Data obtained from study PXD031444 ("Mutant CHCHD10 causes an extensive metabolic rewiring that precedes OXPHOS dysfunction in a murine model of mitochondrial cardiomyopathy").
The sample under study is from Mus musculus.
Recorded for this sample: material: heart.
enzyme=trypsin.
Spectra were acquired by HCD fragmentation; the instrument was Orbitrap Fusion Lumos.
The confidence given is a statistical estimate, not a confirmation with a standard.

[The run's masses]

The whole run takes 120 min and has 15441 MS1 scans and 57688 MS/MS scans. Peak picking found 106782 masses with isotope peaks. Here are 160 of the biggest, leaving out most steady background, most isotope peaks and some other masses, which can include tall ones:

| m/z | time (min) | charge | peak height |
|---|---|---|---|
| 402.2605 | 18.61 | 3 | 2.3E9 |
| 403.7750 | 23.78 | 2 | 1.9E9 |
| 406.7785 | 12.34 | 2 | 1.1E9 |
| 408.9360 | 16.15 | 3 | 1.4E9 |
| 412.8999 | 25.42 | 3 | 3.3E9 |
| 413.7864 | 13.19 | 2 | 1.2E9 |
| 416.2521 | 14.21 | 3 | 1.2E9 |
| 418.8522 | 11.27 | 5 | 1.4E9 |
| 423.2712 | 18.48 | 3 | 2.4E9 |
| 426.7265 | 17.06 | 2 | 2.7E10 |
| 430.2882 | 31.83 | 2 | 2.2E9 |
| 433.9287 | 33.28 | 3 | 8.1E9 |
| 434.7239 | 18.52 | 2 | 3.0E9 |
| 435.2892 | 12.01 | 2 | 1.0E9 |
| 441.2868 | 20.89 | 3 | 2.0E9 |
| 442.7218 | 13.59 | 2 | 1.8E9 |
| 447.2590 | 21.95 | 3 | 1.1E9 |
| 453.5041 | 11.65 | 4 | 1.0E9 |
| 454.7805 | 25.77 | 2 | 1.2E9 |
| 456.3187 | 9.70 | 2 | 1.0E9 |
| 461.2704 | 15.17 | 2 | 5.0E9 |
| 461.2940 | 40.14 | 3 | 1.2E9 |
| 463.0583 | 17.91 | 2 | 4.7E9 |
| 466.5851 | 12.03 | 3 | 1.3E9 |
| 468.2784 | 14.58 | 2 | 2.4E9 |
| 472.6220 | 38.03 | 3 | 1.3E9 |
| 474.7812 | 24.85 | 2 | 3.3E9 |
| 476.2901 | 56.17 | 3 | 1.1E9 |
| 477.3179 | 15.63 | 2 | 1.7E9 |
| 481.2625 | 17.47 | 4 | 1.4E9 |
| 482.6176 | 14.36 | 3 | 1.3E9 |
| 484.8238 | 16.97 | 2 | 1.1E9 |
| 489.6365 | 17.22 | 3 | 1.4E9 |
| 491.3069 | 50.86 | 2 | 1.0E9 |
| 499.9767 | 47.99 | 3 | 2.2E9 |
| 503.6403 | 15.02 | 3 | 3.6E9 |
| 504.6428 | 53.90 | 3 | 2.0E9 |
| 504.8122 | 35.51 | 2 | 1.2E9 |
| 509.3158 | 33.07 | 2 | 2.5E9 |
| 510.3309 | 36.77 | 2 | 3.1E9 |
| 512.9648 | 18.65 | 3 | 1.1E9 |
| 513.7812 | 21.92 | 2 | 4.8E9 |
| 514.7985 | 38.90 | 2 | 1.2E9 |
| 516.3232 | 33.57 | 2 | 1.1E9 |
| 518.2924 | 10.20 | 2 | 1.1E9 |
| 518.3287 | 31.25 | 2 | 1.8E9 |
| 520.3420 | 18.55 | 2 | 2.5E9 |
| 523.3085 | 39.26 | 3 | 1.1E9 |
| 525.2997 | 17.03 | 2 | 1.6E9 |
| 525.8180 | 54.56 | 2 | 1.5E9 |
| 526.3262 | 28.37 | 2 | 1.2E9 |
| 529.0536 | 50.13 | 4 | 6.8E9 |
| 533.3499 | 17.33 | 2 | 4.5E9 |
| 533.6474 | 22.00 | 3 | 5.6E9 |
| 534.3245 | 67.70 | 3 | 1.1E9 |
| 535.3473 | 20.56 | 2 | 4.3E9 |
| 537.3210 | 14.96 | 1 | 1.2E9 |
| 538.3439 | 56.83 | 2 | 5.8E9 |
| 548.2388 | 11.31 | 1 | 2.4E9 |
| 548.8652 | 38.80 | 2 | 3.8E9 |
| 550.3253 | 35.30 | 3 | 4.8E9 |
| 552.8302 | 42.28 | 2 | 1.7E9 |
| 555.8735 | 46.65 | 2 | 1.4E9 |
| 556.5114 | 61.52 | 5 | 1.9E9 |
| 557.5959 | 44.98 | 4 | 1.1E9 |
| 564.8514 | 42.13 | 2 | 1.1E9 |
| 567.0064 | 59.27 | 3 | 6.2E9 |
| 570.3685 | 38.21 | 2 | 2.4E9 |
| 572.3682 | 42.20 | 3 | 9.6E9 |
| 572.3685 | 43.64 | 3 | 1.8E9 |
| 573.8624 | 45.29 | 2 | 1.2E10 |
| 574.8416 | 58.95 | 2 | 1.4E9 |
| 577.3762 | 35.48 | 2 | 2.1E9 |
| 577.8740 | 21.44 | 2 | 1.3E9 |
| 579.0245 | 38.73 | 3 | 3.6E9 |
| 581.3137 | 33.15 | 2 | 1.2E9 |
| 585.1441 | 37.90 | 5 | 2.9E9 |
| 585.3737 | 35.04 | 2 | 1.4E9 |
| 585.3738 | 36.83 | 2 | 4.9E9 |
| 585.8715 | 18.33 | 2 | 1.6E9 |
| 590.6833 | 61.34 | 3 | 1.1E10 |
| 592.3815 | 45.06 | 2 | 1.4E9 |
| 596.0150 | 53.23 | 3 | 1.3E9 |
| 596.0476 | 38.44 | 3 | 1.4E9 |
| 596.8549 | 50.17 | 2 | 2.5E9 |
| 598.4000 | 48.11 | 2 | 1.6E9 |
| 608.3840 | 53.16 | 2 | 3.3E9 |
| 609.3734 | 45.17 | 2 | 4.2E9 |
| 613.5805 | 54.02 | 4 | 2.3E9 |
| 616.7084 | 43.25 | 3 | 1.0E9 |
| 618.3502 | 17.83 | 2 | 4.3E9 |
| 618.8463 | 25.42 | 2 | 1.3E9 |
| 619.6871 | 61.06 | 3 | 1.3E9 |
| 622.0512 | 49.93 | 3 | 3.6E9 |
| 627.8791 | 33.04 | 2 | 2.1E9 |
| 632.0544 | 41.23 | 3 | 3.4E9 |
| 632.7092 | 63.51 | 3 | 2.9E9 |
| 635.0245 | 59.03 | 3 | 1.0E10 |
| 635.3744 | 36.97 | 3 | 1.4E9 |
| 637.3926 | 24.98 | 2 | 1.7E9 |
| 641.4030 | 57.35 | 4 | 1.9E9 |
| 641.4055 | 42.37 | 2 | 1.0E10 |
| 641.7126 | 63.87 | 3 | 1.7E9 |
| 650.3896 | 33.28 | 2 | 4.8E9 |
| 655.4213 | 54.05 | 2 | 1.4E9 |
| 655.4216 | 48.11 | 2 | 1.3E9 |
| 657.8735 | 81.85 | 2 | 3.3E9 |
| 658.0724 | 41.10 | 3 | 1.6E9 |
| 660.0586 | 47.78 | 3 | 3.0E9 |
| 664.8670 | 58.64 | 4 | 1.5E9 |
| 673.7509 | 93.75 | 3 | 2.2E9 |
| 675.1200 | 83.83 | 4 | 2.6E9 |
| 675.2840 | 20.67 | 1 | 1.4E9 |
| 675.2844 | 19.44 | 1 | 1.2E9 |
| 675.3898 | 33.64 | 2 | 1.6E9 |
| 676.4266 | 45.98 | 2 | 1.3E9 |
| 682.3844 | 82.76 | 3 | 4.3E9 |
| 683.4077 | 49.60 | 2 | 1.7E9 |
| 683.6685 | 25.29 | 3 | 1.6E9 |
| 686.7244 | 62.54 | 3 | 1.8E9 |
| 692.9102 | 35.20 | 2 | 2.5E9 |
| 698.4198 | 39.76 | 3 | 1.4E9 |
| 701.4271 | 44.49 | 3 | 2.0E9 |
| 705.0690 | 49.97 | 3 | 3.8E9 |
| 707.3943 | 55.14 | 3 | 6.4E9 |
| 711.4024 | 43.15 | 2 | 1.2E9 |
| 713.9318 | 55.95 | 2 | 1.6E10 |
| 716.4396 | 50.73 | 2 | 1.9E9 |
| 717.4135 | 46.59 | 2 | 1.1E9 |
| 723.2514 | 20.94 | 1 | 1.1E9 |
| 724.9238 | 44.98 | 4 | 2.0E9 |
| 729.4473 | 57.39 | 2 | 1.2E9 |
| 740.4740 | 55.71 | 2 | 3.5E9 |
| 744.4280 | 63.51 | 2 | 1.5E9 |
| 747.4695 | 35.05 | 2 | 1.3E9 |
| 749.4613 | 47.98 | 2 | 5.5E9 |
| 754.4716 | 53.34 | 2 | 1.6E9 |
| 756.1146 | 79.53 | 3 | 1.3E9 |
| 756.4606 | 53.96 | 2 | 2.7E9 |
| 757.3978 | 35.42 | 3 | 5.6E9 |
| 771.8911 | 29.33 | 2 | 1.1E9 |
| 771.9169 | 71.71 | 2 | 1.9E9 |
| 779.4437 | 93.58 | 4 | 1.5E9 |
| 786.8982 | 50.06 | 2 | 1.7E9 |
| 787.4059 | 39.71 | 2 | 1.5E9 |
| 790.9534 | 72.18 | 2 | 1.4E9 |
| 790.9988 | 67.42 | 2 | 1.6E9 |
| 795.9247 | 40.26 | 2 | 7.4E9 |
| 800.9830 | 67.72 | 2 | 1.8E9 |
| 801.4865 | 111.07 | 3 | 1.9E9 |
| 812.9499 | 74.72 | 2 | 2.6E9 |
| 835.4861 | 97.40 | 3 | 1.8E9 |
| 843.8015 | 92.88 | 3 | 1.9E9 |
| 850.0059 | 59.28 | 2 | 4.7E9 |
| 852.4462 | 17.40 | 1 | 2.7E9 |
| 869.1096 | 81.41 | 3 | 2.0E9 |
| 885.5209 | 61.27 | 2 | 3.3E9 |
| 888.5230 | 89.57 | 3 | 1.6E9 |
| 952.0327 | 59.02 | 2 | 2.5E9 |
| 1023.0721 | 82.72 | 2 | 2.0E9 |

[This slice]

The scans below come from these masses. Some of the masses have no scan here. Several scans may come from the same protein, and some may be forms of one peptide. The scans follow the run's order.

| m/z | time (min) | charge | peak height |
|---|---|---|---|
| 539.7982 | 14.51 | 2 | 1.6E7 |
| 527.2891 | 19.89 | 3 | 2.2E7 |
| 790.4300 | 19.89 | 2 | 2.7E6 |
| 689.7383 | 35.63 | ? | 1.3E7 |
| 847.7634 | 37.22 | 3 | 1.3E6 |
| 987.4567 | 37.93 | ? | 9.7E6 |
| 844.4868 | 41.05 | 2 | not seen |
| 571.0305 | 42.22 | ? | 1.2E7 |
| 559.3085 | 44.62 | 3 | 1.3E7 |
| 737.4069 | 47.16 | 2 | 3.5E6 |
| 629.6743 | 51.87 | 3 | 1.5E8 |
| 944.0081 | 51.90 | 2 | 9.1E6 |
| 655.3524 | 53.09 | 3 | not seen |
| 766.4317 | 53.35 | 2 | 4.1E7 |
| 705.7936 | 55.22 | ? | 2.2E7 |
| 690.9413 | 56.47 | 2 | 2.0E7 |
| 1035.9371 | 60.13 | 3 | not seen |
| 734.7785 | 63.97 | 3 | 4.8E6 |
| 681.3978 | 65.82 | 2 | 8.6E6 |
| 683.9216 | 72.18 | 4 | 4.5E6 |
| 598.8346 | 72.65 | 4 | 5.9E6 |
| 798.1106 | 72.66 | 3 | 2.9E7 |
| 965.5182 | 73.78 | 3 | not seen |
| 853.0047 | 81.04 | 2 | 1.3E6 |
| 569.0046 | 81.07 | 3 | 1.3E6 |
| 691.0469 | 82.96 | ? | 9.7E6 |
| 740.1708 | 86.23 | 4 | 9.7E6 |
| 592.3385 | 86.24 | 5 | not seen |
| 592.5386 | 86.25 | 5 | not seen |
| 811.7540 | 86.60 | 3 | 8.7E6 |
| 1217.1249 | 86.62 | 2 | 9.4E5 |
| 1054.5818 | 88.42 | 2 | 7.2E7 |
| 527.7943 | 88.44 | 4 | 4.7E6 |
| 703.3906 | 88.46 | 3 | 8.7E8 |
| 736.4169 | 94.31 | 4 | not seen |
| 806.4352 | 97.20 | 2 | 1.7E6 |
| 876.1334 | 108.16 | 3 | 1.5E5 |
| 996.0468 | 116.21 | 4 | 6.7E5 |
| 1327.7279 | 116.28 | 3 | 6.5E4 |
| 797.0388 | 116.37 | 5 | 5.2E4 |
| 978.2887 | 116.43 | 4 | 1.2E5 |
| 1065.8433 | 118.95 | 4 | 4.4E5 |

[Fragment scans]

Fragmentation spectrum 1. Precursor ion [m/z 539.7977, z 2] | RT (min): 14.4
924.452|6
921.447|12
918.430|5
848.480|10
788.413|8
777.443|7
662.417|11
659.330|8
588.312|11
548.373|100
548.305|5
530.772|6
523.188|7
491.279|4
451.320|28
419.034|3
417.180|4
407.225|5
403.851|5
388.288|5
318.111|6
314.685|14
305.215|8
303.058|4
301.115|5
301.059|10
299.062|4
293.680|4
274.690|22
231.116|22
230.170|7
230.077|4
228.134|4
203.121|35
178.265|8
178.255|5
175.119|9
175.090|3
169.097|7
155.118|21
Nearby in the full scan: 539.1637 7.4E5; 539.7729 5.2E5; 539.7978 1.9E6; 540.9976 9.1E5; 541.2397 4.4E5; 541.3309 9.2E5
Proposed peptide: VMADNPK[+304.2071], 99%
Protein: Enoyl-CoA delta isomerase 1, mitochondrial (Eci1, P42125)
Peak assignments: [(548.37, "y2"), (203.12, "a2"), (451.32, "y1"), (231.12, "b2"), (662.42, "y3"), (848.48, "y5"), (305.22, "whole tag"), (777.44, "y4"), (318.11, "internal MAD"), (301.12, "internal ADN"), (417.18, "b4"), (230.08, "internal DN")]

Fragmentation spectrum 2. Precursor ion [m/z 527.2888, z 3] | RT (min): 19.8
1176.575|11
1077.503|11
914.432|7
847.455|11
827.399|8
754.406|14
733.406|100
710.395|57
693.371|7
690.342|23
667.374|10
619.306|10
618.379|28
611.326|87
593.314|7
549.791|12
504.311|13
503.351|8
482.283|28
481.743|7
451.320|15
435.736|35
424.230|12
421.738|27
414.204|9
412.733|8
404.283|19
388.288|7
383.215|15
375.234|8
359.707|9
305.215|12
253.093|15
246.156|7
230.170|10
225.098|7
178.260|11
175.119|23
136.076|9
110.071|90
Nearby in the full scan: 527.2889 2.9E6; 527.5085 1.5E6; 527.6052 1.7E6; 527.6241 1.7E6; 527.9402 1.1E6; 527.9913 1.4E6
Proposed peptide: [+304.2071]-VVDDHVEVHAR, 99%
Protein: Heat shock protein beta-6 (Hspb6, Q5EBG6)
Peak assignments: [(733.41, "b4"), (110.07, "imm. H"), (611.33, "y5"), (710.40, "y6"), (435.74, "b5++"), (482.28, "y4"), (618.38, "b3"), (175.12, "y1"), (404.28, "b1"), (383.22, "y3"), (253.09, "internal DH"), (424.23, "y7++"), (549.79, "b7++"), (305.22, "whole tag"), (1077.50, "y9"), (1176.58, "y10"), (847.46, "y7"), (503.35, "b2"), (246.16, "y2"), (481.74, "y8++"), (225.10, "internal DH-CO"), (593.31, "y5-H2O"), (693.37, "y6-NH3")]

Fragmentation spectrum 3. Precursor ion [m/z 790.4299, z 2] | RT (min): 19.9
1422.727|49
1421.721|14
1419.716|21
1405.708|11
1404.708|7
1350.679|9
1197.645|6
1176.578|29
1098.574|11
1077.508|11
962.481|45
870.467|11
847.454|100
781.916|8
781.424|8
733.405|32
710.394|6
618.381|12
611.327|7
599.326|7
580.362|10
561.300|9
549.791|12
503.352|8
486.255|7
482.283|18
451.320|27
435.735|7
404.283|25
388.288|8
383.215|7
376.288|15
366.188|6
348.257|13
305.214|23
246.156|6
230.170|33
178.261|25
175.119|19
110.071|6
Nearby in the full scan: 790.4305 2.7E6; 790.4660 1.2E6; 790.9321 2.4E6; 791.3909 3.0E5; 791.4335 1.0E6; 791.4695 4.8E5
Same neutral mass as scan 2, at another charge and at about the same time. The peaks in common include scan 2's y2, y3, y4, y5, y6, y7, y9 and y10.
Proposed peptide: [+304.2071]-VVDDHVEVHAR, 99%
Protein: Heat shock protein beta-6 (Hspb6, Q5EBG6)
Peak assignments: [(847.45, "y7"), (962.48, "y8"), (733.41, "b4"), (1176.58, "y10"), (404.28, "b1"), (305.21, "whole tag"), (175.12, "y1"), (482.28, "y4"), (376.29, "a1"), (618.38, "b3"), (549.79, "b7++"), (1077.51, "y9"), (870.47, "b5"), (1098.57, "b7"), (781.42, "prec-H2O++"), (781.92, "prec-NH3++"), (503.35, "b2"), (383.22, "y3"), (435.74, "b5++"), (599.33, "b8++"), (611.33, "y5"), (110.07, "imm. H"), (246.16, "y2"), (366.19, "y3-NH3"), (1197.65, "b8"), (710.39, "y6")]

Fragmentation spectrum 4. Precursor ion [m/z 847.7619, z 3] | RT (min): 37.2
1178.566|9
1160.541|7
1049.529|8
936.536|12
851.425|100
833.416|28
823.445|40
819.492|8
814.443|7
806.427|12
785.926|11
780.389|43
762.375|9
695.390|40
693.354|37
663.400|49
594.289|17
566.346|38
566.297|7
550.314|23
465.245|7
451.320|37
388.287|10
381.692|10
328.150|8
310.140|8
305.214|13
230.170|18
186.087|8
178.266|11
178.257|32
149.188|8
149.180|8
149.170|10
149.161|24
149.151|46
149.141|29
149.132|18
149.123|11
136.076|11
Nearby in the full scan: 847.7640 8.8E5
Proposed peptide: [+304.2071]-C[+57.0215]EVSAPTEQGQNLQEDK[+304.2071], 99%
Protein: Junctional adhesion molecule B (Jam2, Q9JI59)
Peak assignments: [(851.43, "b5"), (780.39, "b4"), (695.39, "y3"), (823.45, "y4"), (566.35, "y2"), (693.35, "b3"), (451.32, "y1"), (833.42, "b5-H2O"), (594.29, "b2"), (305.21, "whole tag"), (936.54, "y5"), (806.43, "y4-NH3"), (762.38, "b4-H2O"), (1178.57, "b8"), (1049.53, "b7"), (328.15, "internal PTE"), (186.09, "internal QG"), (310.14, "internal PTE-H2O"), (465.25, "b1"), (566.30, "a2")]

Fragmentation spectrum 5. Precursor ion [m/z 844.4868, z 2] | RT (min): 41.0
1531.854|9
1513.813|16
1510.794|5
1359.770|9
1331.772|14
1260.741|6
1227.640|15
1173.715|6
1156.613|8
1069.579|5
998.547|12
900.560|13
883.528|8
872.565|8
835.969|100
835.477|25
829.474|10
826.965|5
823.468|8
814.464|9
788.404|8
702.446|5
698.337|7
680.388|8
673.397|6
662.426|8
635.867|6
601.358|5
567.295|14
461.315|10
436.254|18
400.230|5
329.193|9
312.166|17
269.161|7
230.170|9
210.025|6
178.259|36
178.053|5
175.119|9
Proposed peptide: [+304.2071]-RASAPLPGFSAPGR, 99%
Protein: Heat shock protein beta-6 (Hspb6, Q5EBG6)
Peak assignments: [(835.97, "prec-NH3++"), (835.48, "prec-H2O++"), (312.17, "y3-NH3"), (1227.64, "y13"), (1331.77, "a11"), (900.56, "b6"), (998.55, "y10"), (461.32, "b1"), (175.12, "y1"), (1359.77, "b11"), (329.19, "y3"), (680.39, "b11++"), (788.40, "y8"), (872.57, "a6"), (1156.61, "y12"), (883.53, "b6-NH3"), (673.40, "b4-NH3"), (635.87, "b10-H2O++"), (400.23, "y4"), (601.36, "b9++"), (1069.58, "y11")]

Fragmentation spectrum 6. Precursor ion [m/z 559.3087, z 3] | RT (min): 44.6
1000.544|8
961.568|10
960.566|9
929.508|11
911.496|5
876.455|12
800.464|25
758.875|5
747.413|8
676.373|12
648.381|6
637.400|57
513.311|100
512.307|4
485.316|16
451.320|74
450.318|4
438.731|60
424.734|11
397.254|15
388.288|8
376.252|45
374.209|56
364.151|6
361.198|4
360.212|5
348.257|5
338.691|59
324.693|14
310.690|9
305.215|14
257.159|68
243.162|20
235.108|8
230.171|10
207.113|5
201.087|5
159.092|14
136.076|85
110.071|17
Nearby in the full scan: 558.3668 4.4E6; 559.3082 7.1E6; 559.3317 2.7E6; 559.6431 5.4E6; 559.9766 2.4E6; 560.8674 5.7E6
Proposed peptide: [+304.2071]-AHYAEYWK[+304.2071], 99%
Protein: Enoyl-CoA delta isomerase 1, mitochondrial (Eci1, P42125)
Peak assignments: [(513.31, "b2"), (136.08, "imm. Y"), (451.32, "y1"), (257.16, "b2++"), (438.73, "b5++"), (338.69, "b3++"), (637.40, "y2"), (374.21, "b4++"), (376.25, "b1"), (800.46, "y3"), (110.07, "imm. H"), (485.32, "a2"), (159.09, "imm. W"), (305.22, "whole tag"), (876.46, "b5"), (676.37, "b3"), (929.51, "y4"), (310.69, "y2-NH3++"), (747.41, "b4"), (235.11, "internal YA"), (1000.54, "y5"), (648.38, "a3"), (364.15, "internal YAE"), (348.26, "a1"), (207.11, "internal YA-CO"), (201.09, "internal AE"), (911.50, "y4-H2O")]

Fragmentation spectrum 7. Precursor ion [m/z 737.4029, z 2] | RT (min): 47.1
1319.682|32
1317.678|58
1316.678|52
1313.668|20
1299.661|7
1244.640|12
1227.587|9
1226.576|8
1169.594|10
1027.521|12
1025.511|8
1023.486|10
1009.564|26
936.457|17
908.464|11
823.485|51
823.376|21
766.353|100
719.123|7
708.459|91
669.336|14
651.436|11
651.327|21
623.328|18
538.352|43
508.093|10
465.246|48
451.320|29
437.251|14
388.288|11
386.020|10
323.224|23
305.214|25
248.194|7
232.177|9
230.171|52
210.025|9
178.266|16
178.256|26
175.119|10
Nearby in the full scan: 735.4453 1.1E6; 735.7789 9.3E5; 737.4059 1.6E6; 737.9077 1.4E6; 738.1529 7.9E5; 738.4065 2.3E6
Proposed peptide: [+304.2071]-C[+57.0215]WN[+0.9840]GISK[+304.2071], 99%
Protein: Glypican-1 (Gpc1, Q9QZF2)
Peak assignments: [(766.35, "b3"), (708.46, "y4"), (823.49, "y5"), (465.25, "b1"), (538.35, "y2"), (451.32, "y1"), (1009.56, "y6"), (305.21, "whole tag"), (651.33, "b2"), (823.38, "b4"), (623.33, "a2"), (936.46, "b5"), (437.25, "a1"), (651.44, "y3"), (908.46, "a5"), (1023.49, "b6")]

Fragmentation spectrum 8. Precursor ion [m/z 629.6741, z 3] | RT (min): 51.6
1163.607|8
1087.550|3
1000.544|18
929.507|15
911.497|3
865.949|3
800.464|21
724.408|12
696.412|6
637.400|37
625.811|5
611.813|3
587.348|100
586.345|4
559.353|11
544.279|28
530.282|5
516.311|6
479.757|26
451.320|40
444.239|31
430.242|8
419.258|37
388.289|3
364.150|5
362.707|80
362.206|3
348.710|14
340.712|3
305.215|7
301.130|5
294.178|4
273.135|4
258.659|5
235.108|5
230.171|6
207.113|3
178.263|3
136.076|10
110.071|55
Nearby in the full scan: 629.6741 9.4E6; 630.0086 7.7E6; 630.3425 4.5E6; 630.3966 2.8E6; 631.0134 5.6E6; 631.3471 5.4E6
Compared with scan 6, this peptide measures about 211.10 Da heavier. Shared peaks include scan 6's y1, y2, y3, y4 and y5. Moved by the same mass, divided by the ion's charge: scan 6's b1 to 587.35 (b3 here), b2 to 724.41 (b4 here), b2++ to 362.71 (b4++ here), b3++ to 444.24 (b5++ here), b4++ to 479.76 (b6++ here).
Proposed peptide: [+304.2071]-NPAHYAEYWK[+304.2071], 99%
Protein: Enoyl-CoA delta isomerase 1, mitochondrial (Eci1, P42125)
Peak assignments: [(587.35, "b3"), (362.71, "b4++"), (110.07, "imm. H"), (451.32, "y1"), (637.40, "y2"), (419.26, "b1"), (444.24, "b5++"), (544.28, "b7++"), (479.76, "b6++"), (800.46, "y3"), (1000.54, "y5"), (929.51, "y4"), (724.41, "b4"), (559.35, "a3"), (136.08, "imm. Y"), (1163.61, "y6"), (305.22, "whole tag"), (696.41, "a4"), (516.31, "b2"), (364.15, "internal YAE"), (301.13, "internal HY"), (235.11, "internal YA"), (625.81, "b8++"), (273.14, "internal HY-CO"), (911.50, "y4-H2O"), (207.11, "internal YA-CO"), (1087.55, "b7")]

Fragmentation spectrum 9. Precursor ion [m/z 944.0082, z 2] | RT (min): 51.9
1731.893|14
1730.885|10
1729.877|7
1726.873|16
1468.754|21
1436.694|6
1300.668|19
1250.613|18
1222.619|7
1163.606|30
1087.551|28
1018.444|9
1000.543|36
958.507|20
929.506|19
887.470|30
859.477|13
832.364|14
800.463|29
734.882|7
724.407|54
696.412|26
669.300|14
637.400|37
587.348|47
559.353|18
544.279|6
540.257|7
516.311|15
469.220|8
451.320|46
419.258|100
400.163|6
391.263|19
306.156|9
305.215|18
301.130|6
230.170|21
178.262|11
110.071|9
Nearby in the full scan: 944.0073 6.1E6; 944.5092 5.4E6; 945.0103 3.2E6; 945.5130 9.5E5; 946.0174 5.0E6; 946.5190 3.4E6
Same neutral mass as scan 8, at another charge and at about the same time. Recurring here: that scan's b7, b7++, y1, y2, y3, y4, y5 and y6.
Proposed peptide: [+304.2071]-NPAHYAEYWK[+304.2071], 99%
Protein: Enoyl-CoA delta isomerase 1, mitochondrial (Eci1, P42125)
Peak assignments: [(419.26, "b1"), (724.41, "b4"), (587.35, "b3"), (451.32, "y1"), (637.40, "y2"), (1000.54, "y5"), (887.47, "b5"), (1163.61, "y6"), (800.46, "y3"), (1087.55, "b7"), (696.41, "a4"), (1468.75, "y9"), (958.51, "b6"), (391.26, "a1"), (929.51, "y4"), (1300.67, "y7"), (305.22, "whole tag"), (1250.61, "b8"), (559.35, "a3"), (516.31, "b2"), (669.30, "internal PAHYAE"), (859.48, "a5"), (110.07, "imm. H"), (306.16, "internal PAH"), (469.22, "internal PAHY"), (1222.62, "a8"), (540.26, "internal PAHYA"), (734.88, "y9++"), (301.13, "internal HY"), (544.28, "b7++"), (1436.69, "b9")]

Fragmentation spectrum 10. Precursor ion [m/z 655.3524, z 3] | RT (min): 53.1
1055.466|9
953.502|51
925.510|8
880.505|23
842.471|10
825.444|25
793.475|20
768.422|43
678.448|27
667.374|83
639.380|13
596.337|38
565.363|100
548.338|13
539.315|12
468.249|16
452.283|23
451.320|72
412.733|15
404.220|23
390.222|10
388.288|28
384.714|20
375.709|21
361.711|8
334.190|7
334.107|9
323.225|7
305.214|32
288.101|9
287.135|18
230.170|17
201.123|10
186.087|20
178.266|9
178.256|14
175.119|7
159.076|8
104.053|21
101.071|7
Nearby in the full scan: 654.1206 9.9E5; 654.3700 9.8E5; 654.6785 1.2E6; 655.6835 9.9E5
Proposed peptide: [+304.2071]-FSGATGQMSDLNK[+304.2071], 99%
Protein: Phosphatidylinositol 4-kinase alpha (Pi4ka, E9Q3L2)
Peak assignments: [(565.36, "y2"), (667.37, "b4"), (451.32, "y1"), (953.50, "b7"), (768.42, "b5"), (596.34, "b3"), (305.21, "whole tag"), (678.45, "y3"), (825.44, "b6"), (880.51, "y5"), (452.28, "b1"), (104.05, "imm. M"), (186.09, "internal GQ"), (793.48, "y4"), (287.14, "internal TGQ"), (639.38, "a4"), (548.34, "y2-NH3"), (539.32, "b2"), (334.11, "internal MSD"), (925.51, "a7"), (159.08, "internal TG"), (101.07, "imm. Q")]

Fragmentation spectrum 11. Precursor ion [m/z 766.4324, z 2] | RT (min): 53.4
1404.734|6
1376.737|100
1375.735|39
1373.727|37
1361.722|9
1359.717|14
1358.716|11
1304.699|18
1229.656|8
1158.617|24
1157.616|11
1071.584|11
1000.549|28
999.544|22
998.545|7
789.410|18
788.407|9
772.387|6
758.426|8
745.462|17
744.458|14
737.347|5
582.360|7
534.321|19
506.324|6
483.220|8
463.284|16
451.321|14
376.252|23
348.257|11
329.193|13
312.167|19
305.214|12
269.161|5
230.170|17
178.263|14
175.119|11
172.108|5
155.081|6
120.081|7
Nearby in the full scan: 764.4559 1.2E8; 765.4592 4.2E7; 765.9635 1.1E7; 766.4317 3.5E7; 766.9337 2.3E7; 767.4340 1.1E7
Relative to scan 5, the neutral mass is about 156.11 Da lighter. Shared peaks include scan 5's y1, y3, y8 and y10. Shifted by that mass: scan 5's b6 to 744.46 (b5 here).
Proposed peptide: [+304.2071]-ASAPLPGFSAPGR, 99%
Protein: Heat shock protein beta-6 (Hspb6, Q5EBG6)
Peak assignments: [(376.25, "b1"), (534.32, "b3"), (312.17, "y3-NH3"), (463.28, "b2"), (744.46, "b5"), (329.19, "y3"), (305.21, "whole tag"), (175.12, "y1"), (348.26, "a1"), (788.41, "y8"), (120.08, "imm. F"), (998.55, "y10"), (506.32, "a3")]

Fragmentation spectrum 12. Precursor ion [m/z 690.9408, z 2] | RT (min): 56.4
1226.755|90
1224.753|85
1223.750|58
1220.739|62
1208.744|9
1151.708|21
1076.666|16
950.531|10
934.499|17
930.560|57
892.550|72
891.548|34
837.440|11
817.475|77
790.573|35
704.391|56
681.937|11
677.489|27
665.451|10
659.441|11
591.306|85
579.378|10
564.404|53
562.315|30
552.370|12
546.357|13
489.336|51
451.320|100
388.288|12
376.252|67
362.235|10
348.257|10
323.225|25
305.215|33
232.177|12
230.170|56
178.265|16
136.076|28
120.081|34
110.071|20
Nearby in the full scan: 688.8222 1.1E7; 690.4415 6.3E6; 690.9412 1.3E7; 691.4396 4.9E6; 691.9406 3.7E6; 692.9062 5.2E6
Proposed peptide: [+304.2071]-GNDLLLK[+304.2071], 99%
Protein: Phosphatidylserine lipase ABHD16A (Abhd16a, Q9Z1Q2)
Peak assignments: [(451.32, "y1"), (591.31, "b3"), (817.48, "b5"), (930.56, "b6"), (704.39, "b4"), (564.40, "y2"), (790.57, "y4"), (305.22, "whole tag"), (677.49, "y3"), (681.94, "prec-H2O++"), (362.24, "b1")]

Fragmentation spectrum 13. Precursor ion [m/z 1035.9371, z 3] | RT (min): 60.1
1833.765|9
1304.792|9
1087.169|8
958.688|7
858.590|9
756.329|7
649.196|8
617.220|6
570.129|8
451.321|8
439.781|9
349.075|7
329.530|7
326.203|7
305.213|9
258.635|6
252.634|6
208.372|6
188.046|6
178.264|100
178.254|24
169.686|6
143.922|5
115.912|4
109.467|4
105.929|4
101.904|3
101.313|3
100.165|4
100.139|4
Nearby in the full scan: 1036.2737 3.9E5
Proposed peptide: unidentified

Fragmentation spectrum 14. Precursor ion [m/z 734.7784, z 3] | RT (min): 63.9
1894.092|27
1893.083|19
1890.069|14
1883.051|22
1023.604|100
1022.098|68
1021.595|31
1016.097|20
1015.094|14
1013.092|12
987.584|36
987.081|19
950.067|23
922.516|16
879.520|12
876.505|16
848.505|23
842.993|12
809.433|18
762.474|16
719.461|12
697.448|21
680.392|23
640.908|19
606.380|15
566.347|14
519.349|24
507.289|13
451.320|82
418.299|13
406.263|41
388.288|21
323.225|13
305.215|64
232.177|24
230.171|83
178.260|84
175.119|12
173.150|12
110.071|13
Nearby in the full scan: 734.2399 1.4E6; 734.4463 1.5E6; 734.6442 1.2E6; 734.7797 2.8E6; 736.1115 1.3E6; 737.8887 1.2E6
Proposed peptide: [+304.2071]-TISLEK[+304.2071]LENDK[+304.2071], 99%
Protein: Enoyl-CoA delta isomerase 1, mitochondrial (Eci1, P42125)
Peak assignments: [(451.32, "y1"), (305.22, "whole tag"), (406.26, "b1"), (519.35, "b2"), (848.51, "b5"), (680.39, "y3"), (697.45, "b7++"), (640.91, "b6++"), (809.43, "y4"), (922.52, "y5"), (876.51, "b10++"), (606.38, "b3"), (566.35, "y2"), (719.46, "b4")]

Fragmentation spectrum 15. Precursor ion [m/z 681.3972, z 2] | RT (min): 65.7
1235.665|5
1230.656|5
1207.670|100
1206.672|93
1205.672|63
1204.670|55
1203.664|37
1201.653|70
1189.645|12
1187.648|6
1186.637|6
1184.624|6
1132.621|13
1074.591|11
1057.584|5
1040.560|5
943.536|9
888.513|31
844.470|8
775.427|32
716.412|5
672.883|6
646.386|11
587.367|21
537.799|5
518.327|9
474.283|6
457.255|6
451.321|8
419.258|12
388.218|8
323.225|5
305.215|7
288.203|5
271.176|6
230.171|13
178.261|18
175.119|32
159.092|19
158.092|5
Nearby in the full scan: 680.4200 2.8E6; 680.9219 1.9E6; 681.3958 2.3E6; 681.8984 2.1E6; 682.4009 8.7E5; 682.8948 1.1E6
Proposed peptide: [+304.2071]-NVQELWLR, 99%
Protein: Enoyl-CoA delta isomerase 1, mitochondrial (Eci1, P42125)
Peak assignments: [(175.12, "y1"), (775.43, "b4"), (888.51, "b5"), (587.37, "y4"), (159.09, "imm. W"), (419.26, "b1"), (646.39, "b3"), (1074.59, "b6"), (518.33, "b2"), (943.54, "y7"), (844.47, "y6"), (305.22, "whole tag"), (271.18, "y2-NH3"), (672.88, "prec-NH3++"), (457.26, "y3-NH3"), (474.28, "y3"), (716.41, "y5"), (158.09, "y1-NH3"), (288.20, "y2")]

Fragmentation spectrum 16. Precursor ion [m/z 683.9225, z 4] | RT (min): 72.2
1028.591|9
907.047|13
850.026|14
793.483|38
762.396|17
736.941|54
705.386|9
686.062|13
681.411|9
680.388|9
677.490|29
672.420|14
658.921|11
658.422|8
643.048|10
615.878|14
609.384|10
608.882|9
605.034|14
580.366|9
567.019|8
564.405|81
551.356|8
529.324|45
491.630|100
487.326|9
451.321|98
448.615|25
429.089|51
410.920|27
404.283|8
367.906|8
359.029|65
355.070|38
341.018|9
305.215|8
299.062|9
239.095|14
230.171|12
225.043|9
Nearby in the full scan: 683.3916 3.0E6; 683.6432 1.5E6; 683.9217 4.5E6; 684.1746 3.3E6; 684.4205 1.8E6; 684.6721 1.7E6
Proposed peptide: [+304.2071]-VHK[+304.2071]QELELLNNELLK[+304.2071], 90%
Protein: Angiopoietin-related protein 2 (Angptl2, Q9R045)
Peak assignments: [(491.63, "b7+++"), (451.32, "y1"), (564.41, "y2"), (736.94, "b7++"), (529.32, "b8+++"), (793.48, "b8++"), (677.49, "y3"), (410.92, "b5+++"), (448.62, "b6+++"), (850.03, "b9++"), (615.88, "b5++"), (605.03, "b10+++"), (672.42, "b6++"), (907.05, "b10++"), (686.06, "b12+++"), (643.05, "b11+++"), (1028.59, "b12++"), (487.33, "b3++"), (367.91, "b4+++"), (305.22, "whole tag"), (551.36, "b4++"), (567.02, "b9+++"), (404.28, "b1")]

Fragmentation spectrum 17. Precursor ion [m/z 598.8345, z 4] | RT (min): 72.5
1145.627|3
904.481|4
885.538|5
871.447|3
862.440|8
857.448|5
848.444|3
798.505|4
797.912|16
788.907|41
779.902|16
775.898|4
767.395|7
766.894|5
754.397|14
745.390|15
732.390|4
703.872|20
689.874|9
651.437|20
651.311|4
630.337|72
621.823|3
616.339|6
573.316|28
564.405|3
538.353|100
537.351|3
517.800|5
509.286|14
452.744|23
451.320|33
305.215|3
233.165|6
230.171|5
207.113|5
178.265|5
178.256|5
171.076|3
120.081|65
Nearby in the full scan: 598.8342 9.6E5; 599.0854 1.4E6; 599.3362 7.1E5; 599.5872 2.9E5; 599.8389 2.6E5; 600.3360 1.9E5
Proposed peptide: [+304.2071]-QREADIQNFTSFISK[+304.2071], 99%
Protein: Enoyl-CoA delta isomerase 1, mitochondrial (Eci1, P42125)
Peak assignments: [(538.35, "y2"), (630.34, "b8++"), (120.08, "imm. F"), (788.91, "b11-H2O++"), (451.32, "y1"), (573.32, "b7++"), (452.74, "b5++"), (703.87, "b9++"), (651.44, "y3"), (797.91, "b11++"), (745.39, "b10-H2O++"), (509.29, "b6++"), (754.40, "b10++"), (862.44, "b12-H2O++"), (885.54, "y5"), (798.51, "y4"), (904.48, "b5"), (305.22, "whole tag"), (621.82, "b8-NH3++"), (871.45, "b12++"), (1145.63, "b7")]

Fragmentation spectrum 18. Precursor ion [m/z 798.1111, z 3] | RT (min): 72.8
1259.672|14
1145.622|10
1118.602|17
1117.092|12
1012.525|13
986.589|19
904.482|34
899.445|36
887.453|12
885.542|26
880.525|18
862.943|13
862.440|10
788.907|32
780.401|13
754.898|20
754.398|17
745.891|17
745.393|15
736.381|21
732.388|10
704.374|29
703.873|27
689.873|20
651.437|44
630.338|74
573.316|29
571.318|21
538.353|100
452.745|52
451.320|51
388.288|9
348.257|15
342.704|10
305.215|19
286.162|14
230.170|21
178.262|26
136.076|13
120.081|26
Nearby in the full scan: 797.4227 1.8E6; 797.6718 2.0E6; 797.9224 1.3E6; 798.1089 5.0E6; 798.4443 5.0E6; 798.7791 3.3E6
Same neutral mass as scan 17, at another charge and at about the same time. The peaks in common include scan 17's b7++, b8++, b9++, b10++, y1, y2, y3 and y5.
Proposed peptide: [+304.2071]-QREADIQNFTSFISK[+304.2071], 99%
Protein: Enoyl-CoA delta isomerase 1, mitochondrial (Eci1, P42125)
Peak assignments: [(538.35, "y2"), (630.34, "b8++"), (452.75, "b5++"), (451.32, "y1"), (651.44, "y3"), (904.48, "b5"), (788.91, "b11-H2O++"), (704.37, "b9++ 13C"), (573.32, "b7++"), (703.87, "b9++"), (885.54, "y5"), (120.08, "imm. F"), (754.90, "b10++ 13C"), (986.59, "y6"), (305.22, "whole tag"), (745.89, "b10-H2O++ 13C"), (754.40, "b10++"), (745.39, "b10-H2O++"), (1259.67, "b8"), (862.94, "b12-H2O++ 13C"), (887.45, "b5-NH3"), (862.44, "b12-H2O++"), (1145.62, "b7")]

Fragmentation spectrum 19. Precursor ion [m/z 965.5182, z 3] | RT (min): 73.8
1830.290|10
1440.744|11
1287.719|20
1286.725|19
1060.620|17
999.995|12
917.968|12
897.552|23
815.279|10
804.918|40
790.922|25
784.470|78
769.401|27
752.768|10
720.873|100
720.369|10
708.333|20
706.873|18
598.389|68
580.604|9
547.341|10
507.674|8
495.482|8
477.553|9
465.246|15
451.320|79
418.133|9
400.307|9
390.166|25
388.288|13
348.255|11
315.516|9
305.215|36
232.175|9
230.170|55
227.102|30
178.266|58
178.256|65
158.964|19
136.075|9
Proposed peptide: [+304.2071]-C[+57.0215]QDK[+304.2071]EGNPAPEYIWFK[+304.2071], 99%
Protein: Junctional adhesion molecule B (Jam2, Q9JI59)
Peak assignments: [(720.87, "b7++"), (451.32, "y1"), (784.47, "y3"), (598.39, "y2"), (804.92, "b9++"), (305.22, "whole tag"), (227.10, "internal PE"), (769.40, "b8++"), (390.17, "internal PEY"), (897.55, "y4"), (1287.72, "y7 13C"), (708.33, "b3"), (1286.73, "y7"), (1060.62, "y5"), (465.25, "b1"), (917.97, "b11++"), (1440.74, "b7"), (136.08, "imm. Y")]

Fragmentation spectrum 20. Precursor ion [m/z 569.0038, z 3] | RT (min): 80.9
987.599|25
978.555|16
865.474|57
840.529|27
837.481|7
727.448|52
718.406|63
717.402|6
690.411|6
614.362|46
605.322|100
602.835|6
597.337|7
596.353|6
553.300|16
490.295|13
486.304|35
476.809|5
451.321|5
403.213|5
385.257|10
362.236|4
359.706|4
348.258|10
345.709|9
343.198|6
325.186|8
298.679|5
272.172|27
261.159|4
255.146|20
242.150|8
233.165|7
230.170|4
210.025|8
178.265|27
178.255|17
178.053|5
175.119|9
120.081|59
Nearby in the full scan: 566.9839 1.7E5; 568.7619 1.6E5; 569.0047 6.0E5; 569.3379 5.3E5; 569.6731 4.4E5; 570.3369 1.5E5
Proposed peptide: [+304.2071]-GQDIFIIQTIPR, 99%
Protein: Phosphoribosyl pyrophosphate synthase-associated protein 1 (Prpsap1, Q9D0M1)
Peak assignments: [(605.32, "b3"), (718.41, "b4"), (120.08, "imm. F"), (865.47, "b5"), (727.45, "y6"), (614.36, "y5"), (486.30, "y4"), (840.53, "y7"), (272.17, "y2"), (987.60, "y8"), (255.15, "y2-NH3"), (978.56, "b6"), (490.30, "b2"), (385.26, "y3"), (175.12, "y1"), (242.15, "internal IQ"), (325.19, "internal IQT-H2O"), (233.17, "internal IF-CO"), (837.48, "a5"), (597.34, "y5-NH3"), (690.41, "a4"), (596.35, "y5-H2O"), (343.20, "internal IQT"), (298.68, "y5-H2O++"), (362.24, "b1"), (261.16, "internal IF")]

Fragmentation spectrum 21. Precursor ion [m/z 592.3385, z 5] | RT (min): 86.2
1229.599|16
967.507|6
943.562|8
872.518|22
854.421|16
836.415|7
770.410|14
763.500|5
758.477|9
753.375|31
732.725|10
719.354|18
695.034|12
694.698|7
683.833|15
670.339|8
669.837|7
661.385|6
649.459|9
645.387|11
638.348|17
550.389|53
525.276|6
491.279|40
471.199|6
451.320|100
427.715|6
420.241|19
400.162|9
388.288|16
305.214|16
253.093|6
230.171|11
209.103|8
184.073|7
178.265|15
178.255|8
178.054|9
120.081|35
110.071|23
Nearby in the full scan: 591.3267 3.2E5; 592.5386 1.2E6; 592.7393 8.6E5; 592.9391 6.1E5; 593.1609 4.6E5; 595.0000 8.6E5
Proposed peptide: [+304.2071]-DAFDTLFDHAPDK[+304.2071]LNVVK[+304.2071], 99%
Protein: Alpha-parvin (Parva, Q9EPC1)
Peak assignments: [(451.32, "y1"), (550.39, "y2"), (491.28, "b2"), (120.08, "imm. F"), (753.38, "b4"), (110.07, "imm. H"), (872.52, "internal PDK[+304.2071]LN"), (420.24, "b1"), (719.35, "b10++"), (638.35, "b3"), (854.42, "b5"), (305.21, "whole tag"), (1229.60, "b8"), (683.83, "b9++"), (770.41, "b15+++"), (695.03, "b13+++ 13C"), (645.39, "internal PDK[+304.2071]"), (649.46, "y3"), (400.16, "internal FDH"), (758.48, "internal PDK[+304.2071]L"), (209.10, "internal HA"), (694.70, "b13+++"), (836.42, "b5-H2O"), (471.20, "internal FDHA"), (253.09, "internal DH"), (967.51, "b6"), (763.50, "y4")]

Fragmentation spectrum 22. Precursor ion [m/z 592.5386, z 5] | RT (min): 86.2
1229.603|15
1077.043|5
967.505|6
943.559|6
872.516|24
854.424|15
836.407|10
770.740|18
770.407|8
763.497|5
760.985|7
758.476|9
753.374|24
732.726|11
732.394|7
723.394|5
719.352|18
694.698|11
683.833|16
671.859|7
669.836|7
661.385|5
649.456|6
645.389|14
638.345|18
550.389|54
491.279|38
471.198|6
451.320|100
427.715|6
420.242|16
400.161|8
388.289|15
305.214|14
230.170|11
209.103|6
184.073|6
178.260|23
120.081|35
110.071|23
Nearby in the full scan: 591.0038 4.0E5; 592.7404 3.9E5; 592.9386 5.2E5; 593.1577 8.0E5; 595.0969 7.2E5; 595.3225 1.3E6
Proposed peptide: [+304.2071]-DAFDTLFDHAPDK[+304.2071]LNVVK[+304.2071] selected as M+1, 99%
Protein: Alpha-parvin (Parva, Q9EPC1)
Peak assignments: [(451.32, "y1"), (550.39, "y2"), (491.28, "b2"), (120.08, "imm. F"), (872.52, "internal PDK[+304.2071]LN"), (753.37, "b4"), (110.07, "imm. H"), (719.35, "b10++"), (770.74, "b15+++ 13C"), (638.35, "b3"), (420.24, "b1"), (683.83, "b9++"), (1229.60, "b8"), (854.42, "b5"), (305.21, "whole tag"), (645.39, "internal PDK[+304.2071]"), (694.70, "b13+++"), (732.73, "b14+++ 13C"), (836.41, "b5-H2O"), (758.48, "internal PDK[+304.2071]L"), (770.41, "b15+++"), (400.16, "internal FDH"), (732.39, "b14+++"), (760.99, "y8++"), (967.51, "b6"), (209.10, "internal HA"), (471.20, "internal FDHA"), (649.46, "y3"), (763.50, "y4")]

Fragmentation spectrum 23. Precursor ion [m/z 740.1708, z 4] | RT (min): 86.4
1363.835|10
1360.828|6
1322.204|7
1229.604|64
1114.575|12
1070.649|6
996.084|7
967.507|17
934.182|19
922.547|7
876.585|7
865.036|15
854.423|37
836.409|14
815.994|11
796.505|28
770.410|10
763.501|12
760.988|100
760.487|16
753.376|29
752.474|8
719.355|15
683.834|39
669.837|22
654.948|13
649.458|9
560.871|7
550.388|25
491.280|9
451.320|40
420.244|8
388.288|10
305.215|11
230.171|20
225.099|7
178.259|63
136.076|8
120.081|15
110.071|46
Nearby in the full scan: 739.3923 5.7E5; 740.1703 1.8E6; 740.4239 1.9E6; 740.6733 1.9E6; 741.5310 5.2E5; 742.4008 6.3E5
The same neutral mass as scan 21, at another charge and at about the same time. The peaks in common include that scan's b8, b9++, b10++, b15+++, y1, y2, y3 and y4.
Proposed peptide: [+304.2071]-DAFDTLFDHAPDK[+304.2071]LNVVK[+304.2071], 99%
Protein: Alpha-parvin (Parva, Q9EPC1)
Peak assignments: [(760.99, "y8++"), (1229.60, "b8"), (110.07, "imm. H"), (451.32, "y1"), (683.83, "b9++"), (854.42, "b5"), (753.38, "b4"), (796.51, "y9++"), (550.39, "y2"), (967.51, "b6"), (120.08, "imm. F"), (865.04, "y10++"), (719.36, "b10++"), (836.41, "b5-H2O"), (654.95, "y6++"), (1114.58, "b7"), (763.50, "y4"), (305.22, "whole tag"), (770.41, "b15+++"), (649.46, "y3"), (491.28, "b2"), (752.47, "y8-NH3++"), (420.24, "b1"), (996.08, "y12++"), (922.55, "y11++"), (876.59, "y5")]

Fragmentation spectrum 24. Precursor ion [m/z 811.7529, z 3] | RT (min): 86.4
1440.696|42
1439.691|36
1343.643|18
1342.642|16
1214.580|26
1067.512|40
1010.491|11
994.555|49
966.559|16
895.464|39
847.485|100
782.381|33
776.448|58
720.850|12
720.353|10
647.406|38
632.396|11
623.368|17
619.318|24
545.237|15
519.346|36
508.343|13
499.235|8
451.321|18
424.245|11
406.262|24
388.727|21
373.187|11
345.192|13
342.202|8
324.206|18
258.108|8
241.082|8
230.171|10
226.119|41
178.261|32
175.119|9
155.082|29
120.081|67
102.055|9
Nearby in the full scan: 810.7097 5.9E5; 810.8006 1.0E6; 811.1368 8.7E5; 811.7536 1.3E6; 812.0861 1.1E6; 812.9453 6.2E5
Proposed peptide: [+304.2071]-TLQEAFPGAFGDLYTQNTR, 99%
Protein: Glypican-1 (Gpc1, Q9QZF2)
Peak assignments: [(847.49, "b5"), (120.08, "imm. F"), (776.45, "b4"), (994.56, "b6"), (1440.70, "y13 13C"), (226.12, "internal PGA"), (1067.51, "y9"), (895.46, "y7"), (647.41, "b3"), (519.35, "b2"), (1439.69, "y13"), (782.38, "y6"), (155.08, "internal PG"), (1214.58, "y10"), (406.26, "b1"), (619.32, "y5"), (1343.64, "y12 13C"), (966.56, "a6"), (1342.64, "y12"), (545.24, "internal PGAFGD"), (720.85, "y13++ 13C"), (373.19, "y3-NH3"), (1010.49, "y8"), (720.35, "y13++"), (102.06, "imm. E"), (175.12, "y1"), (258.11, "internal QE")]

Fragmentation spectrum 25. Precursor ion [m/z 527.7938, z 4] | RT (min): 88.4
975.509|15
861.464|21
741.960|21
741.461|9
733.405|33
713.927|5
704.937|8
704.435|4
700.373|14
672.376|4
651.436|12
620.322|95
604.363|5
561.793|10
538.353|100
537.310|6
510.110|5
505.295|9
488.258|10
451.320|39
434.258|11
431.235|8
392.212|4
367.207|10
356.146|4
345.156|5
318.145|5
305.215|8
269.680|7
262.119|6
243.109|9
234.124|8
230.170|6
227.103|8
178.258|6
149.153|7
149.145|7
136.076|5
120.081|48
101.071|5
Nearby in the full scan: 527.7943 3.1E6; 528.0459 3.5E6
Against scan 17, the neutral mass is about 284.16 Da lighter. Recurring here: that scan's y1, y2 and y3. Moved by the same mass: that scan's b5 to 620.32 (b3 here), b7 to 861.46 (b5 here).
Proposed peptide: [+304.2071]-EADIQNFTSFISK[+304.2071], 99%
Protein: Enoyl-CoA delta isomerase 1, mitochondrial (Eci1, P42125)
Peak assignments: [(538.35, "y2"), (620.32, "b3"), (120.08, "imm. F"), (451.32, "y1"), (733.41, "b4"), (861.46, "b5"), (975.51, "b6"), (651.44, "y3"), (434.26, "b1"), (505.30, "b2"), (243.11, "internal QN"), (234.12, "internal NF-CO"), (305.22, "whole tag"), (269.68, "y2++"), (262.12, "internal NF"), (101.07, "imm. Q")]

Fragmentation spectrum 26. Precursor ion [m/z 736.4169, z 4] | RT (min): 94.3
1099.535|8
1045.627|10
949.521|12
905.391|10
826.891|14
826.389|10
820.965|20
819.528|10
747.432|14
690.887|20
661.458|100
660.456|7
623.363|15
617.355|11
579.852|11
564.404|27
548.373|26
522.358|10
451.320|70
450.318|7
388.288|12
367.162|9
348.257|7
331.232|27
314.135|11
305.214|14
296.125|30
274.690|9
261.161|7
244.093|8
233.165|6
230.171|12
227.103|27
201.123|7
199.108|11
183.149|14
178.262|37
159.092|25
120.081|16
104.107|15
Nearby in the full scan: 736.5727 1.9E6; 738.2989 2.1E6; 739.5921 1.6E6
Proposed peptide: unidentified

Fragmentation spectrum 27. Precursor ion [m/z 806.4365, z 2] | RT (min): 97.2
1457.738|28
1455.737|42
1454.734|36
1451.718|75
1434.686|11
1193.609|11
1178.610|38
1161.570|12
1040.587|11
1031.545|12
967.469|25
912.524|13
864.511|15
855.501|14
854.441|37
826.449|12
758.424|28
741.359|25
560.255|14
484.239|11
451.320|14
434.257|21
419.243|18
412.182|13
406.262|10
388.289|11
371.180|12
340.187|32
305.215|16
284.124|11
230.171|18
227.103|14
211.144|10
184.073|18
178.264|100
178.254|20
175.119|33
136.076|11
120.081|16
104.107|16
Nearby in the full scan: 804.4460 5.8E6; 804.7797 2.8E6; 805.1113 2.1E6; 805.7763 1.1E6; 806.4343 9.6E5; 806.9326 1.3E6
Proposed peptide: [+304.2071]-EFC[+57.0215]IPLEMLR, 99%
Protein: Phosphatidylinositol 4-kinase alpha (Pi4ka, E9Q3L2)
Peak assignments: [(1178.61, "y9"), (854.44, "b4"), (175.12, "y1"), (340.19, "internal PLE"), (758.42, "y6"), (741.36, "b3"), (434.26, "b1"), (419.24, "y3"), (120.08, "imm. F"), (305.22, "whole tag"), (826.45, "a4"), (1161.57, "y9-NH3"), (1031.55, "y8"), (1193.61, "b7"), (406.26, "a1")]

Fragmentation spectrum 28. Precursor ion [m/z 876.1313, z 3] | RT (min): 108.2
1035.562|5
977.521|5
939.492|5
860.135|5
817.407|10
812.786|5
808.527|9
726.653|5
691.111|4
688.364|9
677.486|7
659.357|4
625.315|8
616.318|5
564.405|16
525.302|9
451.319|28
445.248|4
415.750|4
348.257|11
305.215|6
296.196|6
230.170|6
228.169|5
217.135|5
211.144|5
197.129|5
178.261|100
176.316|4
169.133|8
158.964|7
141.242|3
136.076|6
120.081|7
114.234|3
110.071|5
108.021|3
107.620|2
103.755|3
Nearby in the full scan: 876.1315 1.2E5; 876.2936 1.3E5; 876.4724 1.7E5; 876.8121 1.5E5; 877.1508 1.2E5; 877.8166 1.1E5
Proposed peptide: unknown

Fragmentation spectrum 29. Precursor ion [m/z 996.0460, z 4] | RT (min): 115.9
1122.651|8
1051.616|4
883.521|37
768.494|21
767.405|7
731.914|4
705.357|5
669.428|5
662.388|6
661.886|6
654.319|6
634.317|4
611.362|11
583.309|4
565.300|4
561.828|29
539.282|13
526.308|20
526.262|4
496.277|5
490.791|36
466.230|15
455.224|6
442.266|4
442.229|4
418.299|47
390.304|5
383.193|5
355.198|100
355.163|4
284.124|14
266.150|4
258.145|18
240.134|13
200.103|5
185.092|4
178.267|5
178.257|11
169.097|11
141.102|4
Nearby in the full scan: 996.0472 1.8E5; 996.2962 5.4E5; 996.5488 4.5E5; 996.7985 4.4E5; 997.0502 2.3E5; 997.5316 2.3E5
Proposed peptide: [+304.2071]-LPPGVDPAAVTSALSPEGVLSIQATPASAQAQLPSPPAA, 90%
Protein: Heat shock protein beta-6 (Hspb6, Q5EBG6)
Peak assignments: [(355.20, "y4"), (418.30, "b1"), (883.52, "b6"), (768.49, "b5"), (258.15, "y3"), (466.23, "internal PPGVD"), (284.12, "internal DPA"), (539.28, "y6"), (240.13, "y3-H2O"), (169.10, "internal PA"), (1122.65, "b9"), (455.22, "internal PASAQ"), (383.19, "internal VDPA"), (669.43, "b4"), (200.10, "internal QA"), (496.28, "internal PEGVL"), (390.30, "a1"), (442.23, "y5"), (583.31, "internal PEGVLS"), (442.27, "internal LSIQ"), (185.09, "internal SP"), (1051.62, "b8"), (355.16, "internal DPAA"), (266.15, "internal PPA"), (141.10, "internal PA-CO"), (526.26, "internal PASAQA")]

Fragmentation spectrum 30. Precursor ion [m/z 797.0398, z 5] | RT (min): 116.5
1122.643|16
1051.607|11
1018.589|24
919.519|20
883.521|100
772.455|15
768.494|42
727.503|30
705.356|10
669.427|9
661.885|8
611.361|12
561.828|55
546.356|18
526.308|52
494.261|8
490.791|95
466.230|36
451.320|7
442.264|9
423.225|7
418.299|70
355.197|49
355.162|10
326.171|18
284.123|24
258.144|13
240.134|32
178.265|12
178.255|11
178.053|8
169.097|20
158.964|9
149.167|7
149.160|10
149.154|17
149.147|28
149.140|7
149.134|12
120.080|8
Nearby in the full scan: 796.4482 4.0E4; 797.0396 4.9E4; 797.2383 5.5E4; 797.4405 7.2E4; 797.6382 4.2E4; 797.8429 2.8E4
The same neutral mass as scan 29, at another charge. The peaks in common include scan 29's b1, b4, b5, b6, b8, b9, y3 and y4.
Proposed peptide: [+304.2071]-LPPGVDPAAVTSALSPEGVLSIQATPASAQAQLPSPPAA, 60%
Protein: Heat shock protein beta-6 (Hspb6, Q5EBG6), if the peptide is right
Peak assignments: [(883.52, "b6"), (418.30, "b1"), (355.20, "y4"), (768.49, "b5"), (466.23, "internal PPGVD"), (240.13, "y3-H2O"), (284.12, "internal DPA"), (1122.64, "b9"), (258.14, "y3"), (1051.61, "b8"), (355.16, "internal DPAA"), (669.43, "b4"), (442.26, "internal LSIQ")]

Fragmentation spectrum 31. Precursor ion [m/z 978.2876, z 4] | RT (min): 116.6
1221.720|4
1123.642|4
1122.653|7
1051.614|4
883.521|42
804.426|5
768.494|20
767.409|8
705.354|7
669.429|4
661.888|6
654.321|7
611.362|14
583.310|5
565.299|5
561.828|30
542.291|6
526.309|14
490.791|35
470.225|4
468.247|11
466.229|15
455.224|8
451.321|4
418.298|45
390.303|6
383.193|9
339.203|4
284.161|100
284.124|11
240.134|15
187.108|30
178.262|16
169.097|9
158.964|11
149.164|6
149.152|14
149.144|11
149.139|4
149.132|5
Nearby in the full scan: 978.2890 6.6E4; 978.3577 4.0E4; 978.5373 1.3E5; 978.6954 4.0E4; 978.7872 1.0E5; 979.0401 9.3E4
Compared with scan 29, this peptide measures about 71.03 Da lighter. Shared peaks include scan 29's b1, b4, b5, b6, b8 and b9. Shifted by that mass: that scan's y3 to 187.11 (y2 here), y4 to 284.16 (y3 here), y6 to 468.25 (y5 here).
Proposed peptide: [+304.2071]-LPPGVDPAAVTSALSPEGVLSIQATPASAQAQLPSPPA, 90%
Protein: Heat shock protein beta-6 (Hspb6, Q5EBG6)
Peak assignments: [(284.16, "y3"), (418.30, "b1"), (883.52, "b6"), (187.11, "y2"), (768.49, "b5"), (240.13, "internal PAA"), (466.23, "internal PPGVD"), (284.12, "internal DPA"), (468.25, "y5"), (169.10, "y2-H2O"), (383.19, "internal VDPA"), (455.22, "internal PASAQ"), (1122.65, "b9"), (390.30, "a1"), (583.31, "internal PEGVLS"), (1051.61, "b8"), (1221.72, "b10"), (669.43, "b4"), (339.20, "internal QLP")]

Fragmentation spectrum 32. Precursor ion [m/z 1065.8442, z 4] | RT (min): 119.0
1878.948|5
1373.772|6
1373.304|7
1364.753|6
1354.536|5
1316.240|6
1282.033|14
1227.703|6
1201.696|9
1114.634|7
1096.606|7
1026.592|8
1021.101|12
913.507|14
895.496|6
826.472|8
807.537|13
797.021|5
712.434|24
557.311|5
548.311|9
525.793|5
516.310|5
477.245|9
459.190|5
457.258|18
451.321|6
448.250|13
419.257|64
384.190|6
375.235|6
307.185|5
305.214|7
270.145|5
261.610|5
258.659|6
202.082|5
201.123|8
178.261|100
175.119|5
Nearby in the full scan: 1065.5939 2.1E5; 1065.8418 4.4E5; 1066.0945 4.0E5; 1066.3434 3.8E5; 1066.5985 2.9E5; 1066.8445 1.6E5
Proposed peptide: [+304.2071]-NPPVNSLSLEC[+57.0215]LTEFTISLEK[+304.2071]LENDK[+304.2071]SIR selected as M+1, 80%; or [+304.2071]-NPPVNSLSLEC[+57.0215]LTEFTISLEK[+304.2071]LEN[+0.9840]DK[+304.2071]SIR, 10%
Protein: Enoyl-CoA delta isomerase 1, mitochondrial (Eci1, P42125)
Peak assignments (first sequence): [(419.26, "b1"), (712.43, "b4"), (913.51, "b6"), (807.54, "y4"), (826.47, "b5"), (1026.59, "b7"), (305.21, "whole tag"), (1316.24, "y17++"), (375.24, "y3"), (895.50, "b6-H2O"), (175.12, "y1"), (516.31, "b2")]

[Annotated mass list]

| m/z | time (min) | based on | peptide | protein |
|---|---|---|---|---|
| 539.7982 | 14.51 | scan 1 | VMADNPK[+304.2071] | Eci1 |
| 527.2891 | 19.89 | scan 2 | [+304.2071]-VVDDHVEVHAR | Hspb6 |
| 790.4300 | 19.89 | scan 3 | [+304.2071]-VVDDHVEVHAR | Hspb6 |
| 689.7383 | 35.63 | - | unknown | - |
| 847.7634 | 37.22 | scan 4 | [+304.2071]-C[+57.0215]EVSAPTEQGQNLQEDK[+304.2071] | Jam2 |
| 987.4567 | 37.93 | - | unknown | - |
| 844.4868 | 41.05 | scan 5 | [+304.2071]-RASAPLPGFSAPGR | Hspb6 |
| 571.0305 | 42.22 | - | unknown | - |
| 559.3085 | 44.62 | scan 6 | [+304.2071]-AHYAEYWK[+304.2071] | Eci1 |
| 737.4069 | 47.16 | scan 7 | [+304.2071]-C[+57.0215]WN[+0.9840]GISK[+304.2071] | Gpc1 |
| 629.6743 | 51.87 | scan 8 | [+304.2071]-NPAHYAEYWK[+304.2071] | Eci1 |
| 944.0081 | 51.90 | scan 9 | [+304.2071]-NPAHYAEYWK[+304.2071] | Eci1 |
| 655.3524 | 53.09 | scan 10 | [+304.2071]-FSGATGQMSDLNK[+304.2071] | Pi4ka |
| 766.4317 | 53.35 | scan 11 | [+304.2071]-ASAPLPGFSAPGR | Hspb6 |
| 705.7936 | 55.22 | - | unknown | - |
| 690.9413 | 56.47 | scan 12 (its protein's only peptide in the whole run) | [+304.2071]-GNDLLLK[+304.2071] | Abhd16a (rests on one peptide) |
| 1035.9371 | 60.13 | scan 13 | unknown | - |
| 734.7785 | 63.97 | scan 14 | [+304.2071]-TISLEK[+304.2071]LENDK[+304.2071] | Eci1 |
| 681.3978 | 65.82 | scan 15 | [+304.2071]-NVQELWLR | Eci1 |
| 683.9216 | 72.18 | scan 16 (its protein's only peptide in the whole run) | [+304.2071]-VHK[+304.2071]QELELLNNELLK[+304.2071] | Angptl2 (rests on one peptide) |
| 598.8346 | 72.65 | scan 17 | [+304.2071]-QREADIQNFTSFISK[+304.2071] | Eci1 |
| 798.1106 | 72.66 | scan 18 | [+304.2071]-QREADIQNFTSFISK[+304.2071] | Eci1 |
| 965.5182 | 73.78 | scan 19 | [+304.2071]-C[+57.0215]QDK[+304.2071]EGNPAPEYIWFK[+304.2071] | Jam2 |
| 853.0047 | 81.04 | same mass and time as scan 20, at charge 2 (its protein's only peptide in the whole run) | [+304.2071]-GQDIFIIQTIPR | Prpsap1 (rests on one peptide) |
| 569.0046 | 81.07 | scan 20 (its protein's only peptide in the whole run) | [+304.2071]-GQDIFIIQTIPR | Prpsap1 (rests on one peptide) |
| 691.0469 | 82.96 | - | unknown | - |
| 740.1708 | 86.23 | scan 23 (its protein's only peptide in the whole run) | [+304.2071]-DAFDTLFDHAPDK[+304.2071]LNVVK[+304.2071] | Parva (rests on one peptide) |
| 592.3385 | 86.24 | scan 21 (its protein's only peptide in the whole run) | [+304.2071]-DAFDTLFDHAPDK[+304.2071]LNVVK[+304.2071] | Parva (rests on one peptide) |
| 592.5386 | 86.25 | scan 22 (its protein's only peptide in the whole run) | [+304.2071]-DAFDTLFDHAPDK[+304.2071]LNVVK[+304.2071] selected as M+1 | Parva (rests on one peptide) |
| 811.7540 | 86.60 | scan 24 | [+304.2071]-TLQEAFPGAFGDLYTQNTR | Gpc1 |
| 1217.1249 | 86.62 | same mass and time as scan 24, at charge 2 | [+304.2071]-TLQEAFPGAFGDLYTQNTR | Gpc1 |
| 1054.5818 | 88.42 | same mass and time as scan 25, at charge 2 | [+304.2071]-EADIQNFTSFISK[+304.2071] | Eci1 |
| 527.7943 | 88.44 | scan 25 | [+304.2071]-EADIQNFTSFISK[+304.2071] | Eci1 |
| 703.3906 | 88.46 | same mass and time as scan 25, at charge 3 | [+304.2071]-EADIQNFTSFISK[+304.2071] | Eci1 |
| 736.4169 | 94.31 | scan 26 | unknown | - |
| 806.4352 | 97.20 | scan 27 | [+304.2071]-EFC[+57.0215]IPLEMLR | Pi4ka |
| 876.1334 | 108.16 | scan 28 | unknown | - |
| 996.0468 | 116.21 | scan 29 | [+304.2071]-LPPGVDPAAVTSALSPEGVLSIQATPASAQAQLPSPPAA | Hspb6 |
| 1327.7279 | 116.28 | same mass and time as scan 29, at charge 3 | [+304.2071]-LPPGVDPAAVTSALSPEGVLSIQATPASAQAQLPSPPAA | Hspb6 |
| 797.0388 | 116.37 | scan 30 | [+304.2071]-LPPGVDPAAVTSALSPEGVLSIQATPASAQAQLPSPPAA (uncertain) | Hspb6, if the peptide is right |
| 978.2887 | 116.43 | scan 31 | [+304.2071]-LPPGVDPAAVTSALSPEGVLSIQATPASAQAQLPSPPA | Hspb6 |
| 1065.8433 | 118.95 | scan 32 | [+304.2071]-NPPVNSLSLEC[+57.0215]LTEFTISLEK[+304.2071]LENDK[+304.2071]SIR selected as M+1 (uncertain) | Eci1 |

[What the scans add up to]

- Scans 1, 6, 8, 9, 14, 15, 17, 18, 25 and 32: 8 peptides of Enoyl-CoA delta isomerase 1, mitochondrial (Eci1, P42125). These scans cover residues 51-79, 104-121, 152-158 and 256-270 of its 289 residues.
- Scans 2, 3, 5, 11, 29 and 31: 5 peptides of Heat shock protein beta-6 (Hspb6, Q5EBG6). These scans cover residues 14-27, 92-102 and 123-161 of its 162 residues. Scan 30 may belong here too.
- Scans 4 and 19: 2 peptides of Junctional adhesion molecule B (Jam2, Q9JI59). These scans cover residues 110-126 and 156-171 of its 298 residues.
- Scans 7 and 24: 2 peptides of Glypican-1 (Gpc1, Q9QZF2). These scans cover residues 121-139 and 414-420 of its 557 residues.
- Scans 10 and 27: 2 peptides of Phosphatidylinositol 4-kinase alpha (Pi4ka, E9Q3L2). These scans cover residues 324-333 and 1162-1174 of its 2105 residues.